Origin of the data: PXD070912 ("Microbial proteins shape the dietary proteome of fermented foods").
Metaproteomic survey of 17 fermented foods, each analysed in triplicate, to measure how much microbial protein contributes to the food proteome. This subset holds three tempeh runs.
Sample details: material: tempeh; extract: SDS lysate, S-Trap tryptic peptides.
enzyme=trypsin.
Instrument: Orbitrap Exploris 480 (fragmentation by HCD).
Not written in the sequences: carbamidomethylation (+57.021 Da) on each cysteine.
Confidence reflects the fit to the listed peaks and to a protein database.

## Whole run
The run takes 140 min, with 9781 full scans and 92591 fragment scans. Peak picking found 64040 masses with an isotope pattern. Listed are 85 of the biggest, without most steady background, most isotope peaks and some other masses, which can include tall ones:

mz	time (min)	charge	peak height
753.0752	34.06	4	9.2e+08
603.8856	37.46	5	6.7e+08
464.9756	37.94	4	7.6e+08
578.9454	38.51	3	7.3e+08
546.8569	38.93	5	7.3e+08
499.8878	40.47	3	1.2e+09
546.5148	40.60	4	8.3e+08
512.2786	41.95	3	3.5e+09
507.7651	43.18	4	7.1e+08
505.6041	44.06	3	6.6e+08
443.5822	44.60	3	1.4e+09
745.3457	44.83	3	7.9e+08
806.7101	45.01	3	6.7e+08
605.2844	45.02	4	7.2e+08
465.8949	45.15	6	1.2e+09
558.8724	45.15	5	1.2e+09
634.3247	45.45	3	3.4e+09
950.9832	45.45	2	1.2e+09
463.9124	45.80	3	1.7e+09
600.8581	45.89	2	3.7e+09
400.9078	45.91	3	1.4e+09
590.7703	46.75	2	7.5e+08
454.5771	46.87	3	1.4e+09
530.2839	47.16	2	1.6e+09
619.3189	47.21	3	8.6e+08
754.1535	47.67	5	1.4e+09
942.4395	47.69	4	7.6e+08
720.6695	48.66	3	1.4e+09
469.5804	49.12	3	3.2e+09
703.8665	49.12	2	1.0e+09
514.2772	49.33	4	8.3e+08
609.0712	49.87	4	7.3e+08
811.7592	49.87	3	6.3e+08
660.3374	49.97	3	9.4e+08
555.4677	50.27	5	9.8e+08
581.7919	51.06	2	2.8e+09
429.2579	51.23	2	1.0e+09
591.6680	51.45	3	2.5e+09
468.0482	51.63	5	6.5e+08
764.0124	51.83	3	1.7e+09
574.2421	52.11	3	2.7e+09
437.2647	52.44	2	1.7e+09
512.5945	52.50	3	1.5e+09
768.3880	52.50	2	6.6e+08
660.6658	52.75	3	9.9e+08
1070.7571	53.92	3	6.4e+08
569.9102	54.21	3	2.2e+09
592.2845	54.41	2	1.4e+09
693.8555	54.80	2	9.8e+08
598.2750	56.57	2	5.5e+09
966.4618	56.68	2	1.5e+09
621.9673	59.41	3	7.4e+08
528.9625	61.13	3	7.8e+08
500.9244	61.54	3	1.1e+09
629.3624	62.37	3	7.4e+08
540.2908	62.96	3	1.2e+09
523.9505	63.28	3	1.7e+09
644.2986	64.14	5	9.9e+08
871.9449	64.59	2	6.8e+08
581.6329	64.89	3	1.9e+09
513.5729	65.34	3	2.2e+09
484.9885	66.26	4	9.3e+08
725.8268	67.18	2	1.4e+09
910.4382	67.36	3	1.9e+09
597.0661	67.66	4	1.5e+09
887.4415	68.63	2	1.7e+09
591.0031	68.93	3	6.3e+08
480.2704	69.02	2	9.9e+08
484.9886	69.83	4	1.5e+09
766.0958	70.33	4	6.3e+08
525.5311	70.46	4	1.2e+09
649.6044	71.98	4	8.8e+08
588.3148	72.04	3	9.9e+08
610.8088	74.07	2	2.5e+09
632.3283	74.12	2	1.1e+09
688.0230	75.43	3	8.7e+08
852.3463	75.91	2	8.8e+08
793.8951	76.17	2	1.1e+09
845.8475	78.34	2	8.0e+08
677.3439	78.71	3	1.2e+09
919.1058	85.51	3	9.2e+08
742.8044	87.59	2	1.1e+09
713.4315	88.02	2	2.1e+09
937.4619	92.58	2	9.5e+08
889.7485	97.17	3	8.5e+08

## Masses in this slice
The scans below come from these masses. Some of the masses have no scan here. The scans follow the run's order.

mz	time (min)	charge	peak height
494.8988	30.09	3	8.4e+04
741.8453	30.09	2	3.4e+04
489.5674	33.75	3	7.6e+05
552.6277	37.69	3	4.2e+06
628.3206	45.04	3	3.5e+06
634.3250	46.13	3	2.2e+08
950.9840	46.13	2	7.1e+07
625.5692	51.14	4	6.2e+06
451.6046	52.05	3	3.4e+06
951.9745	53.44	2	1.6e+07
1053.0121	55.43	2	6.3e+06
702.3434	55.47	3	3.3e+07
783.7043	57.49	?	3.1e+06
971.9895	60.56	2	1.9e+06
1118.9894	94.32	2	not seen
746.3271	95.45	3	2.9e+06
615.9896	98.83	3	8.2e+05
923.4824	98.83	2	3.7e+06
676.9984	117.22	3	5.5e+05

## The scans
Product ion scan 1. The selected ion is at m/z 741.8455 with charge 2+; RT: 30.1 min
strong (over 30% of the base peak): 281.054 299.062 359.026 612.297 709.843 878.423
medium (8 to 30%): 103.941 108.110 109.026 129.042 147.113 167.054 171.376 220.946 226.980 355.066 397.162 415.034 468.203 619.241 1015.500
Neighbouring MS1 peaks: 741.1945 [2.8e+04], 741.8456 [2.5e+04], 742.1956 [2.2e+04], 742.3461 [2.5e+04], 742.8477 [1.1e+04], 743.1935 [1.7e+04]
Assignments: 147.113 is y1; 878.423 is y8; 1015.500 is y9; 612.297 is y11++; 397.162 is b3; 468.203 is b4; 709.843 is parent-CH4SO++
Likeliest peptide: VCHAHPTM(ox)SEAVK
ID confidence: strong

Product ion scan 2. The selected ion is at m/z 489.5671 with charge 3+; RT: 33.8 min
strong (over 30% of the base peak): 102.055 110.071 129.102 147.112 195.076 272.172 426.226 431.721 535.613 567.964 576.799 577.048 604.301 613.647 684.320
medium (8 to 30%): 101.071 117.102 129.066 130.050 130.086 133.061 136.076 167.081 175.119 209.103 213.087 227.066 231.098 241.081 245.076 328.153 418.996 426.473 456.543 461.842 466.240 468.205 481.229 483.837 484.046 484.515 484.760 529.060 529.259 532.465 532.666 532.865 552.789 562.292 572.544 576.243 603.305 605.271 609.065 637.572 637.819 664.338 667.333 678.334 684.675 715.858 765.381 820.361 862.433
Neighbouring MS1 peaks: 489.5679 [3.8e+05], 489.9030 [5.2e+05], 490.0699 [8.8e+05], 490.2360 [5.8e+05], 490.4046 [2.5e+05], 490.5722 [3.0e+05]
Compared with scan 1, the neutral mass is about 16.00 Da lighter. Recurring here: that scan's b4 and y1. Moved by the same mass, divided by the ion's charge: scan 1's y8 to 862.433, y11++ to 604.301.
Assignments: 147.112 is y1; 664.338 is y6; 765.381 is y7; 862.433 is y8; 431.721 is y8++; 604.301 is y11++; 684.320 is y12++; 456.543 is y12+++; 468.205 is b4; 605.271 is b5; 129.102 is y1-H2O; 130.086 is y1-NH3; 102.055 is imm. E; 110.071 is imm. H
Likeliest peptide: VCHAHPTMSEAVK
ID confidence: very strong

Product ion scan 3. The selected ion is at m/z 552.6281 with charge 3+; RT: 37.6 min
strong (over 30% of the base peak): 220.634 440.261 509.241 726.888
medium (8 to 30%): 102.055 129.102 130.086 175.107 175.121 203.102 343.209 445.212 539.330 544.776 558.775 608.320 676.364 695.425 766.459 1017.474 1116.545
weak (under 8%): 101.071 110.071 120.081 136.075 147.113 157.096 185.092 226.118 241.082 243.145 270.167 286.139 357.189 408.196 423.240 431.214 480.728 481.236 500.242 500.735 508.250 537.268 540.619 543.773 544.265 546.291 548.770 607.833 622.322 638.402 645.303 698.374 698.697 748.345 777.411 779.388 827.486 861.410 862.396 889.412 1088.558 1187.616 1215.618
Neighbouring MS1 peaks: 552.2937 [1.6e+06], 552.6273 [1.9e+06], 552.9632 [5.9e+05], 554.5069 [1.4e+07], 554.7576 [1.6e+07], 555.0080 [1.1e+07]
Assignments: 147.113 is y1; 726.888 is y13++; 777.411 is y14++; 203.102 is b2; 546.291 is b10++; 129.102 is y1-H2O; 130.086 is y1-NH3; 185.092 is b2-H2O; 175.107 is a2; 120.081 is imm. F
Likeliest peptide: TTVFKTNPTTKSSDK picked at isotope +1
ID confidence: very weak
Next best: HSYATKSNQHRVVK picked at isotope +1 (very weak)

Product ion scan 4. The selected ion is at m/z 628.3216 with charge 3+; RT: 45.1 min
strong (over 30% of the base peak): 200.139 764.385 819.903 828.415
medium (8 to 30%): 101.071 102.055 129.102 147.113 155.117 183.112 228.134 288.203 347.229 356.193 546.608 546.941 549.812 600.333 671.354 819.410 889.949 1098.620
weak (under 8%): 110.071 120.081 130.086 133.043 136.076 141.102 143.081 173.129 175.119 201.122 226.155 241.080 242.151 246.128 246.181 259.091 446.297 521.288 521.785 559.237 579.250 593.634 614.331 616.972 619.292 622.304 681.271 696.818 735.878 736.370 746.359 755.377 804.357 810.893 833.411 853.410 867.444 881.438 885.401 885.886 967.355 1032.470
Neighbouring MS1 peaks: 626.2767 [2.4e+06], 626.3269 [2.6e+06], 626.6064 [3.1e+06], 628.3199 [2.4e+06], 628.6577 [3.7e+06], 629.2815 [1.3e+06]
Assignments: 147.113 is y1; 246.181 is y2; 347.229 is y3; 446.297 is y4; 1098.620 is y11; 549.812 is y11++; 614.331 is y12++; 671.354 is y13++; 735.878 is y14++; 764.385 is y15++; 828.415 is y16++; 228.134 is b2; 356.193 is b3; 129.102 is y1-H2O; 130.086 is y1-NH3; 755.377 is y15-H2O++; 819.410 is y16-H2O++; 819.903 is y16-NH3++; 200.139 is a2; 173.129 is int. VT-CO; 183.112 is int. VT-H2O; 201.122 is int. VT; 242.151 is int. LQ; 101.071 is imm. Q; 102.055 is imm. E
Likeliest peptide: NLQGENEGE(-h2o)DKGAIVTVK
ID confidence: weak
Next best: NLQGENEGED(-h2o)KGAIVTVK (very weak)

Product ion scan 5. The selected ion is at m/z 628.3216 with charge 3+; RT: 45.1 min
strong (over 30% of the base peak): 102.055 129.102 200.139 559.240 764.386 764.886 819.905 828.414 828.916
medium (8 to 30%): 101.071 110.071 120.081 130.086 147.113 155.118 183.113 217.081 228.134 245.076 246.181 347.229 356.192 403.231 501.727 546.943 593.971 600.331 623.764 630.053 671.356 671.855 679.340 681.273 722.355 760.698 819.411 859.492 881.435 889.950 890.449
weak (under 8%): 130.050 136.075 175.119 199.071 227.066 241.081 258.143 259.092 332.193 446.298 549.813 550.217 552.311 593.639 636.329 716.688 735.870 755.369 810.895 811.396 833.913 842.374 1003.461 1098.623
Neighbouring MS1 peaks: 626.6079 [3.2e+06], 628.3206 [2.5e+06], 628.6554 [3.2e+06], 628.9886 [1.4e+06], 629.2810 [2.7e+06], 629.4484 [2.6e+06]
Assignments: 147.113 is y1; 246.181 is y2; 347.229 is y3; 446.298 is y4; 1098.623 is y11; 549.813 is y11++; 671.356 is y13++; 735.870 is y14++; 764.386 is y15++; 828.414 is y16++; 228.134 is b2; 356.192 is b3; 129.102 is y1-H2O; 130.086 is y1-NH3; 819.411 is y16-H2O++; 819.905 is y16-NH3++; 200.139 is a2; 101.071 is imm. Q; 102.055 is imm. E; 671.855 is y13++ M+1; 764.886 is y15++ M+1; 828.916 is y16++ M+1
Likeliest peptide: NLQGENEGE(-h2o)DKGAIVTVK
ID confidence: weak
Next best: NLQGENEGED(-h2o)KGAIVTVK (very weak)

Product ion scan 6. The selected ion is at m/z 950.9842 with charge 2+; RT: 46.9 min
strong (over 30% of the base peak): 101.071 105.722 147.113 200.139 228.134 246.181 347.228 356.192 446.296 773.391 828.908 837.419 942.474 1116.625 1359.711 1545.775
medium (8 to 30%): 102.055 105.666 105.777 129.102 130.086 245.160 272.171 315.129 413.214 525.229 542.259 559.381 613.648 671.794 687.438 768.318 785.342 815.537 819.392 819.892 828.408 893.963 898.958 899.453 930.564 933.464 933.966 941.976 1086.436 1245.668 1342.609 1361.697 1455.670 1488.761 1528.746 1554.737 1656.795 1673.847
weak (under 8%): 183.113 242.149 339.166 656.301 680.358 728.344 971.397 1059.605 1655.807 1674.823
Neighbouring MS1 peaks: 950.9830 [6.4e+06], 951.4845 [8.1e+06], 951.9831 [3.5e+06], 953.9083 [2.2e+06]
Assignments: 147.113 is y1; 246.181 is y2; 347.228 is y3; 446.296 is y4; 559.381 is y5; 687.438 is y7; 815.537 is y8; 930.564 is y9; 1059.605 is y10; 1116.625 is y11; 1245.668 is y12; 1359.711 is y13; 680.358 is y13++; 1488.761 is y14; 1545.775 is y15; 773.391 is y15++; 1673.847 is y16; 837.419 is y16++; 893.963 is y17++; 228.134 is b2; 356.192 is b3; 413.214 is b4; 542.259 is b5; 656.301 is b6; 785.342 is b7; 971.397 is b9; 1086.436 is b10; 671.794 is b13++; 1455.670 is b14; 728.344 is b14++; 1554.737 is b15; 129.102 is y1-H2O; 130.086 is y1-NH3; 1528.746 is y15-NH3; 1656.795 is y16-NH3; 828.908 is y16-NH3++; 339.166 is b3-NH3; 525.229 is b5-NH3; 768.318 is b7-NH3; 819.392 is b16-H2O++; 200.139 is a2; 941.976 is parent-H2O++; 942.474 is parent-NH3++; 242.149 is int. LQ; 315.129 is int. QGE; 101.071 is imm. Q; 102.055 is imm. E; 819.892 is b16-H2O++ M+1
Likeliest peptide: NLQGENEGEDKGAIVTVK
ID confidence: very strong

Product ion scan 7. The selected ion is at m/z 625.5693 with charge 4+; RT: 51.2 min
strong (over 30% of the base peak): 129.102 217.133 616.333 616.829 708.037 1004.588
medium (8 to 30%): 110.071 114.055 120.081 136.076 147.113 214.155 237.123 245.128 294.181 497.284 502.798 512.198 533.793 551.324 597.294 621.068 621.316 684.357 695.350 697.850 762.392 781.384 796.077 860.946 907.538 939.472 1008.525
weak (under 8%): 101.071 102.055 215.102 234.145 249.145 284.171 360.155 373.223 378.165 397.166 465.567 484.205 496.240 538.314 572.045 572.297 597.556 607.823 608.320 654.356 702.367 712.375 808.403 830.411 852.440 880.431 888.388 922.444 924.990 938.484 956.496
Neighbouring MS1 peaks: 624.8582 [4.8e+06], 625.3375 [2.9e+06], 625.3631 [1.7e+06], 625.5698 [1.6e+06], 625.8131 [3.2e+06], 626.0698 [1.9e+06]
Assignments: 147.113 is y1; 284.171 is y2; 654.356 is y5; 697.850 is y12++; 465.567 is y12+++; 860.946 is y15++; 924.990 is y16++; 684.357 is y18+++; 708.037 is y19+++; 762.392 is y20+++; 572.045 is y20++++; 796.077 is y21+++; 114.055 is b1; 215.102 is b2; 378.165 is b3; 129.102 is y1-H2O; 852.440 is y15-NH3++; 360.155 is b3-H2O; 621.068 is parent-H2O++++; 621.316 is parent-NH3++++; 101.071 is imm. Q; 102.055 is imm. E; 110.071 is imm. H; 136.076 is imm. Y; 572.297 is y20++++ M+1
Likeliest peptide: (ac)-ATYAAMKPTKPGLEESQEQIHK
ID confidence: strong

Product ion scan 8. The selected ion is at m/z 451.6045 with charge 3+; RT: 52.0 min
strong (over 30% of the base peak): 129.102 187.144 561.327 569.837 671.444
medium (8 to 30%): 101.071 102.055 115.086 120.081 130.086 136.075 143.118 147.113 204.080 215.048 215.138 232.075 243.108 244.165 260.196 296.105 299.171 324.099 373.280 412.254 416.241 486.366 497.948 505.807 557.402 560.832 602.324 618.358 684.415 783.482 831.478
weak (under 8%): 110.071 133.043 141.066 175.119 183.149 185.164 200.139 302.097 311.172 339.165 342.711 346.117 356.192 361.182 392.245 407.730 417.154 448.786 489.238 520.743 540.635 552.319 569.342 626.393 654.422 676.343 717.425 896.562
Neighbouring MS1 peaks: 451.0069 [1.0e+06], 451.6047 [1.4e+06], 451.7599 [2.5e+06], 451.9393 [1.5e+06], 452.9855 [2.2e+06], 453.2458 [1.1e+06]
Assignments: 147.113 is y1; 244.165 is y2; 684.415 is y6; 342.711 is y6++; 783.482 is y7; 392.245 is y7++; 896.562 is y8; 448.786 is y8++; 505.807 is y9++; 569.837 is y10++; 215.138 is b2; 129.102 is y1-H2O; 130.086 is y1-NH3; 561.327 is y10-NH3++; 552.319 is b5-H2O; 187.144 is a2; 356.192 is int. IQN; 101.071 is imm. Q
Likeliest peptide: TIQNIVGNRLPK
ID confidence: very strong
Looks chimeric with: ACNALLLK/2 at m/z 451.76, with 232.075 is b2; 260.196 is y2; 346.117 is b3; 373.280 is y3; 417.154 is b4; 486.366 is y4; 557.402 is y5; 671.444 is y6; 831.478 is y7

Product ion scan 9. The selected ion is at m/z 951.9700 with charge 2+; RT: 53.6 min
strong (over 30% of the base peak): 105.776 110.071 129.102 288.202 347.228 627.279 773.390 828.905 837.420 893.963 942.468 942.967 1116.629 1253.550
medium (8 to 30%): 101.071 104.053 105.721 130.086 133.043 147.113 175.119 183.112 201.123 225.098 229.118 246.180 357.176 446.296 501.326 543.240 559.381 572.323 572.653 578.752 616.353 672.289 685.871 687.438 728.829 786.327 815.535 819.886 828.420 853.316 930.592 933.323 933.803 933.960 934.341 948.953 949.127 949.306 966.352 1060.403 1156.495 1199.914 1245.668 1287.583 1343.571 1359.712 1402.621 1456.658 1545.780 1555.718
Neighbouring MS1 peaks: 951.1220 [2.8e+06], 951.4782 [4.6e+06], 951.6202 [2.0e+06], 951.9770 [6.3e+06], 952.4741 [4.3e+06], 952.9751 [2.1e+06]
Assignments: 147.113 is y1; 246.180 is y2; 347.228 is y3; 446.296 is y4; 559.381 is y5; 687.438 is y7; 815.535 is y8; 1116.629 is y11; 1245.668 is y12; 1359.712 is y13; 1545.780 is y15; 773.390 is y15++; 837.420 is y16++; 893.963 is y17++; 229.118 is b2; 357.176 is b3; 543.240 is b5; 786.327 is b7; 1343.571 is b13; 672.289 is b13++; 1456.658 is b14; 728.829 is b14++; 1555.718 is b15; 129.102 is y1-H2O; 130.086 is y1-NH3; 828.420 is y16-H2O++; 819.886 is b16-H2O++; 201.123 is a2; 942.468 is parent-H2O++; 942.967 is parent-NH3++; 101.071 is imm. Q
Likeliest peptide: N(deam)LQGENEGEDKGAIVTVK picked at isotope +1
ID confidence: strong

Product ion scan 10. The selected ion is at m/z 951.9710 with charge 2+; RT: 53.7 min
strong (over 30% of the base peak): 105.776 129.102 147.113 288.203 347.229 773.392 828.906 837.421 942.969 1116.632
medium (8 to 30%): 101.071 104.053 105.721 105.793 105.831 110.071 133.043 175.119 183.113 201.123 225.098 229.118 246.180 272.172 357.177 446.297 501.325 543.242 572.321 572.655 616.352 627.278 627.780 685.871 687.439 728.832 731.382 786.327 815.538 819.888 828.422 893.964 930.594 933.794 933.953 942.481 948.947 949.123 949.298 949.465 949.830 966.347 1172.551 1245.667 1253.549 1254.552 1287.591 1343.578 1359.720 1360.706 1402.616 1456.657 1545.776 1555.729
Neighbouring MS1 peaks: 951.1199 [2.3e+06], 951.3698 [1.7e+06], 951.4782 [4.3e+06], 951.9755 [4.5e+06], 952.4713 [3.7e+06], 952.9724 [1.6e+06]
Assignments: 147.113 is y1; 246.180 is y2; 347.229 is y3; 446.297 is y4; 687.439 is y7; 815.538 is y8; 1116.632 is y11; 1245.667 is y12; 1359.720 is y13; 1545.776 is y15; 773.392 is y15++; 837.421 is y16++; 893.964 is y17++; 229.118 is b2; 357.177 is b3; 543.242 is b5; 786.327 is b7; 1343.578 is b13; 1456.657 is b14; 728.832 is b14++; 1555.729 is b15; 129.102 is y1-H2O; 828.422 is y16-H2O++; 828.906 is y16-NH3++; 819.888 is b16-H2O++; 201.123 is a2; 942.481 is parent-H2O++; 942.969 is parent-NH3++; 101.071 is imm. Q
Likeliest peptide: N(deam)LQGENEGEDKGAIVTVK picked at isotope +1
ID confidence: strong

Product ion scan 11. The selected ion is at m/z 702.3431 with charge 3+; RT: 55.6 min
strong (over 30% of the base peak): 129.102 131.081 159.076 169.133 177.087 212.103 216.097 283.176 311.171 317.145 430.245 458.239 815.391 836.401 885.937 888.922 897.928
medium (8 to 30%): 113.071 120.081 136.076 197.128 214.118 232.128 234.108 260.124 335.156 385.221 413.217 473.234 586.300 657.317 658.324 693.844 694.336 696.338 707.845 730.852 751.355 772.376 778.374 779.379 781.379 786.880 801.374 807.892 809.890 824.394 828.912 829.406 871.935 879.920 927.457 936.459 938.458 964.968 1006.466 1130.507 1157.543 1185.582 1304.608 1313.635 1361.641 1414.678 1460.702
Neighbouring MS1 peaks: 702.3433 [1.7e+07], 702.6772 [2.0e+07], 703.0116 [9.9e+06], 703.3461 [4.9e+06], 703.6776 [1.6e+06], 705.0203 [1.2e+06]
Assignments: 177.087 is y2; 234.108 is y3; 335.156 is y4; 824.394 is y17++; 897.928 is y18++; 212.103 is b3; 311.171 is b4; 458.239 is b5; 586.300 is b7; 1130.507 is b12; 751.355 is b15++; 807.892 is b16++; 836.401 is b17++; 885.937 is b18++; 936.459 is b19++; 964.968 is b20++; 159.076 is y2-H2O; 216.097 is y3-H2O; 317.145 is y4-H2O; 473.234 is y6-H2O; 829.406 is y9-H2O; 786.880 is y16-H2O++; 815.391 is y17-H2O++; 888.922 is y18-H2O++; 938.458 is y19-H2O++; 927.457 is b19-H2O++; 283.176 is a4; 430.245 is a5; 696.338 is parent-H2O+++; 169.133 is int. PV-CO; 197.128 is int. PV; 260.124 is int. TGT; 120.081 is imm. F
Likeliest peptide: GGPVFGAGKDEDKQDLGVTGTG
ID confidence: very strong

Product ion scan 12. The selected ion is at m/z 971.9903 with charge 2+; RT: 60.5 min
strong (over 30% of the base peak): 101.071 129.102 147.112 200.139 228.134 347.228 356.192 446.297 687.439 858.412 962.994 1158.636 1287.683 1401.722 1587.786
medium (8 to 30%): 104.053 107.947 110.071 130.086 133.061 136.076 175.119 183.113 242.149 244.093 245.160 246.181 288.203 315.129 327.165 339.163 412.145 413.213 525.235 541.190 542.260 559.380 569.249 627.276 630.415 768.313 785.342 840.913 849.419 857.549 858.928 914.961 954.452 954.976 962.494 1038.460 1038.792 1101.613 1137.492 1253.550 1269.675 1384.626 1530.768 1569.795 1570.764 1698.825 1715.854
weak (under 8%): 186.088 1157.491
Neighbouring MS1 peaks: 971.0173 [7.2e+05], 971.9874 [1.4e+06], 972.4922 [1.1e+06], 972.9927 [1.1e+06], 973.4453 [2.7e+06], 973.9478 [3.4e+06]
Relative to scan 6, this peptide measures about 42.01 Da heavier. The peaks in common include scan 6's b5, b7, y1, y2, y3, y4, y5 and y7. Shifted by that mass: scan 6's y8 to 857.549, y10 to 1101.613, y11 to 1158.636, y12 to 1287.683, y13 to 1401.722.
Assignments: 147.112 is y1; 246.181 is y2; 347.228 is y3; 446.297 is y4; 559.380 is y5; 630.415 is y6; 687.439 is y7; 857.549 is y8; 1101.613 is y10; 1158.636 is y11; 1287.683 is y12; 1401.722 is y13; 1530.768 is y14; 1587.786 is y15; 1715.854 is y16; 914.961 is y17++; 228.134 is b2; 356.192 is b3; 413.213 is b4; 542.260 is b5; 785.342 is b7; 129.102 is y1-H2O; 130.086 is y1-NH3; 1269.675 is y12-H2O; 1570.764 is y15-NH3; 1698.825 is y16-NH3; 339.163 is b3-NH3; 525.235 is b5-NH3; 768.313 is b7-NH3; 200.139 is a2; 186.088 is int. QG; 242.149 is int. LQ; 244.093 is int. EN; 315.129 is int. QGE; 101.071 is imm. Q
Likeliest peptide: NLQGENEGEDK(ac)GAIVTVK
ID confidence: very strong

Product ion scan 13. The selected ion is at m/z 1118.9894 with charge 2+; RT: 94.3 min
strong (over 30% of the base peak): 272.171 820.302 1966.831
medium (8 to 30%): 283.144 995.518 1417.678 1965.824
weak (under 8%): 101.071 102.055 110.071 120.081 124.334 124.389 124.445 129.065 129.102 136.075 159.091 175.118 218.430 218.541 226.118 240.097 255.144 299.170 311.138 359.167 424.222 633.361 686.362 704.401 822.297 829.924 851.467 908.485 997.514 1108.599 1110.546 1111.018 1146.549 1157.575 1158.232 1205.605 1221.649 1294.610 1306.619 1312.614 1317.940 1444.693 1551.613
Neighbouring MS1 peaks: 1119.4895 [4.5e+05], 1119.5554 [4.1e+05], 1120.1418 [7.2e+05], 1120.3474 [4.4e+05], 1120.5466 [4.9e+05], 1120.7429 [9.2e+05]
Assignments: 175.118 is y1; 272.171 is y2; 686.362 is y5; 1146.549 is y9; 1417.678 is y12; 359.167 is b3; 820.302 is b6; 1551.613 is b13; 255.144 is y2-NH3; 120.081 is imm. F; 159.091 is imm. W
Likeliest peptide: SRDWCDPSSPFTDLWDPR
ID confidence: strong

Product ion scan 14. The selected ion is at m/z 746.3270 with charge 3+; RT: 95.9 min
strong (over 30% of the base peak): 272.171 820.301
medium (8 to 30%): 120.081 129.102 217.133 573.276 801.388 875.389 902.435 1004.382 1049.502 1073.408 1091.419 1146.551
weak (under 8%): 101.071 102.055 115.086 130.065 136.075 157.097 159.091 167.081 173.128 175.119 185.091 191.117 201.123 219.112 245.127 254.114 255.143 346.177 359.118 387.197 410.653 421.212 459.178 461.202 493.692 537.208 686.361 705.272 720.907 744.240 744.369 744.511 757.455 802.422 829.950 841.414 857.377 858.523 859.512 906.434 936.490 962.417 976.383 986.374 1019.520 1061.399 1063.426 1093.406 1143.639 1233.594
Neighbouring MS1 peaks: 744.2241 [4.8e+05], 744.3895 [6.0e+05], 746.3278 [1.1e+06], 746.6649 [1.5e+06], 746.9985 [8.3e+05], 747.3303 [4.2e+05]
Same neutral mass as scan 13, in a different charge state, but 2 min later. Shared peaks include scan 13's b6, y1, y2, y5 and y9.
Assignments: 175.119 is y1; 272.171 is y2; 387.197 is y3; 573.276 is y4; 686.361 is y5; 801.388 is y6; 902.435 is y7; 1049.502 is y8; 1146.551 is y9; 1233.594 is y10; 705.272 is b5; 820.301 is b6; 410.653 is b6++; 459.178 is b7++; 1004.382 is b8; 1091.419 is b9; 255.143 is y2-NH3; 986.374 is b8-H2O; 493.692 is b8-H2O++; 1073.408 is b9-H2O; 537.208 is b9-H2O++; 1063.426 is a9; 157.097 is int. PS-CO; 167.081 is int. PS-H2O; 185.091 is int. PS; 217.133 is int. PF-CO; 245.127 is int. PF; 346.177 is int. PFT; 461.202 is int. PFTD; 120.081 is imm. F; 159.091 is imm. W
Likeliest peptide: SRDWCDPSSPFTDLWDPR
ID confidence: very strong

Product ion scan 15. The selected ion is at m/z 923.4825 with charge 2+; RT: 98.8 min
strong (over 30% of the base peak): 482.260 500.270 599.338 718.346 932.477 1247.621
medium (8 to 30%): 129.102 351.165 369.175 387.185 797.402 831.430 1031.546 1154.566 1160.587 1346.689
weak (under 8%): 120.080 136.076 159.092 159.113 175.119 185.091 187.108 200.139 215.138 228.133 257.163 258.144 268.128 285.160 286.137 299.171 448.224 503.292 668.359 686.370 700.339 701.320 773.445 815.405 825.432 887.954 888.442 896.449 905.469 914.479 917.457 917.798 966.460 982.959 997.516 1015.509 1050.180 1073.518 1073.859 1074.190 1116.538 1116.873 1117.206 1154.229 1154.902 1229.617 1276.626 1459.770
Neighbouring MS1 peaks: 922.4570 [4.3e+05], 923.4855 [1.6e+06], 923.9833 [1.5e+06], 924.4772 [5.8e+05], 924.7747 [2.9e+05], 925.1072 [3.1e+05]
Assignments: 175.119 is y1; 718.346 is y7; 831.430 is y8; 932.477 is y9; 1031.546 is y10; 1160.587 is y11; 1247.621 is y12; 1346.689 is y13; 1459.770 is y14; 185.091 is b2; 286.137 is b3; 387.185 is b4; 500.270 is b5; 599.338 is b6; 686.370 is b7; 815.405 is b8; 914.479 is b9; 700.339 is y7-H2O; 701.320 is y7-NH3; 1229.617 is y12-H2O; 268.128 is b3-H2O; 369.175 is b4-H2O; 482.260 is b5-H2O; 668.359 is b7-H2O; 797.402 is b8-H2O; 997.516 is b10-H2O; 258.144 is a3; 159.113 is int. VS-CO; 187.108 is int. VS; 215.138 is int. TL
Likeliest peptide: (ac)-AATTLVSEVTLPSSSGQR
ID confidence: very strong

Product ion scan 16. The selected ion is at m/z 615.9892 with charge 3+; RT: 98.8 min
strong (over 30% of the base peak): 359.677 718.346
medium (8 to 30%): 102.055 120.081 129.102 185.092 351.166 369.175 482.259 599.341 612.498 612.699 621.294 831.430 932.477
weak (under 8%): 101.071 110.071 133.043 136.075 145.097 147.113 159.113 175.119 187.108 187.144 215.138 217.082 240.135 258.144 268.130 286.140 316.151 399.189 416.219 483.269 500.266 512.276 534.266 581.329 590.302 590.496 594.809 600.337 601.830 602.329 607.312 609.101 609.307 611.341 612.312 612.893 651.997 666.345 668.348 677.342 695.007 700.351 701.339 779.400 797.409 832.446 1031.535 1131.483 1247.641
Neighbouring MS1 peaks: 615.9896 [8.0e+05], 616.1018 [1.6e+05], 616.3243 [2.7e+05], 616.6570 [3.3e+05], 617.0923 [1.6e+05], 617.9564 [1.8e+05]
Same neutral mass as scan 15, at another charge and at about the same time. Shared peaks include that scan's b2, b3, b5, b6, y1, y7, y8 and y9.
Assignments: 175.119 is y1; 534.266 is y5; 621.294 is y6; 718.346 is y7; 359.677 is y7++; 831.430 is y8; 416.219 is y8++; 932.477 is y9; 185.092 is b2; 286.140 is b3; 500.266 is b5; 599.341 is b6; 351.166 is y7-NH3++; 268.130 is b3-H2O; 369.175 is b4-H2O; 482.259 is b5-H2O; 581.329 is b6-H2O; 797.409 is b8-H2O; 258.144 is a3; 159.113 is int. VS-CO; 187.108 is int. VS; 187.144 is int. TL-CO; 215.138 is int. TL; 217.082 is int. SE; 316.151 is int. VSE; 101.071 is imm. Q; 102.055 is imm. E
Likeliest peptide: (ac)-AATTLVSEVTLPSSSGQR
ID confidence: very strong

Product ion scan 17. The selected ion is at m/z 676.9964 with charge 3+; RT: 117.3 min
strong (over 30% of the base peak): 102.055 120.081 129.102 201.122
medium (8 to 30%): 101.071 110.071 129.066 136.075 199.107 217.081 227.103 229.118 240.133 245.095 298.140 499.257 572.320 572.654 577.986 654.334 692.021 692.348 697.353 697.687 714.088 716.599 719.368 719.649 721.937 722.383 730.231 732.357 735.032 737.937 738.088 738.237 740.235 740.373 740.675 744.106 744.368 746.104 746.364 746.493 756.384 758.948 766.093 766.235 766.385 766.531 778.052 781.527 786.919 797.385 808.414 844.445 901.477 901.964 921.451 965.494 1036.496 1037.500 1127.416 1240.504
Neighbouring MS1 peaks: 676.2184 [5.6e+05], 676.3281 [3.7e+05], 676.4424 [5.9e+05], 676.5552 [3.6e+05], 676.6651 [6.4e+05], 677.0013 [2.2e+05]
Assignments: -
Likeliest peptide: no confident match

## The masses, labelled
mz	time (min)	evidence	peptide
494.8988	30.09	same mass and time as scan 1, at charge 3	VCHAHPTM(ox)SEAVK
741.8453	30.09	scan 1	VCHAHPTM(ox)SEAVK
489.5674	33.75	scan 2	VCHAHPTMSEAVK
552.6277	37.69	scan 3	TTVFKTNPTTKSSDK picked at isotope +1 (only a guess)
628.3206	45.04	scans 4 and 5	NLQGENEGE(-h2o)DKGAIVTVK (site uncertain)
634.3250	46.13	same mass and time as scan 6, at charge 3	NLQGENEGEDKGAIVTVK
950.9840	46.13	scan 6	NLQGENEGEDKGAIVTVK
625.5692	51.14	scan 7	(ac)-ATYAAMKPTKPGLEESQEQIHK
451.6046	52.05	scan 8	TIQNIVGNRLPK
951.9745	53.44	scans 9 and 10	N(deam)LQGENEGEDKGAIVTVK picked at isotope +1
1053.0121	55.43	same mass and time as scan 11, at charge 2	GGPVFGAGKDEDKQDLGVTGTG
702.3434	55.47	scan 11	GGPVFGAGKDEDKQDLGVTGTG
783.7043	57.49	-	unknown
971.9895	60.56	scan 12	NLQGENEGEDK(ac)GAIVTVK
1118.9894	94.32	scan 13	SRDWCDPSSPFTDLWDPR
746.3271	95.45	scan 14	SRDWCDPSSPFTDLWDPR
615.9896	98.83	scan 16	(ac)-AATTLVSEVTLPSSSGQR
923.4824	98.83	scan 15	(ac)-AATTLVSEVTLPSSSGQR
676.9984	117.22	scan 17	unknown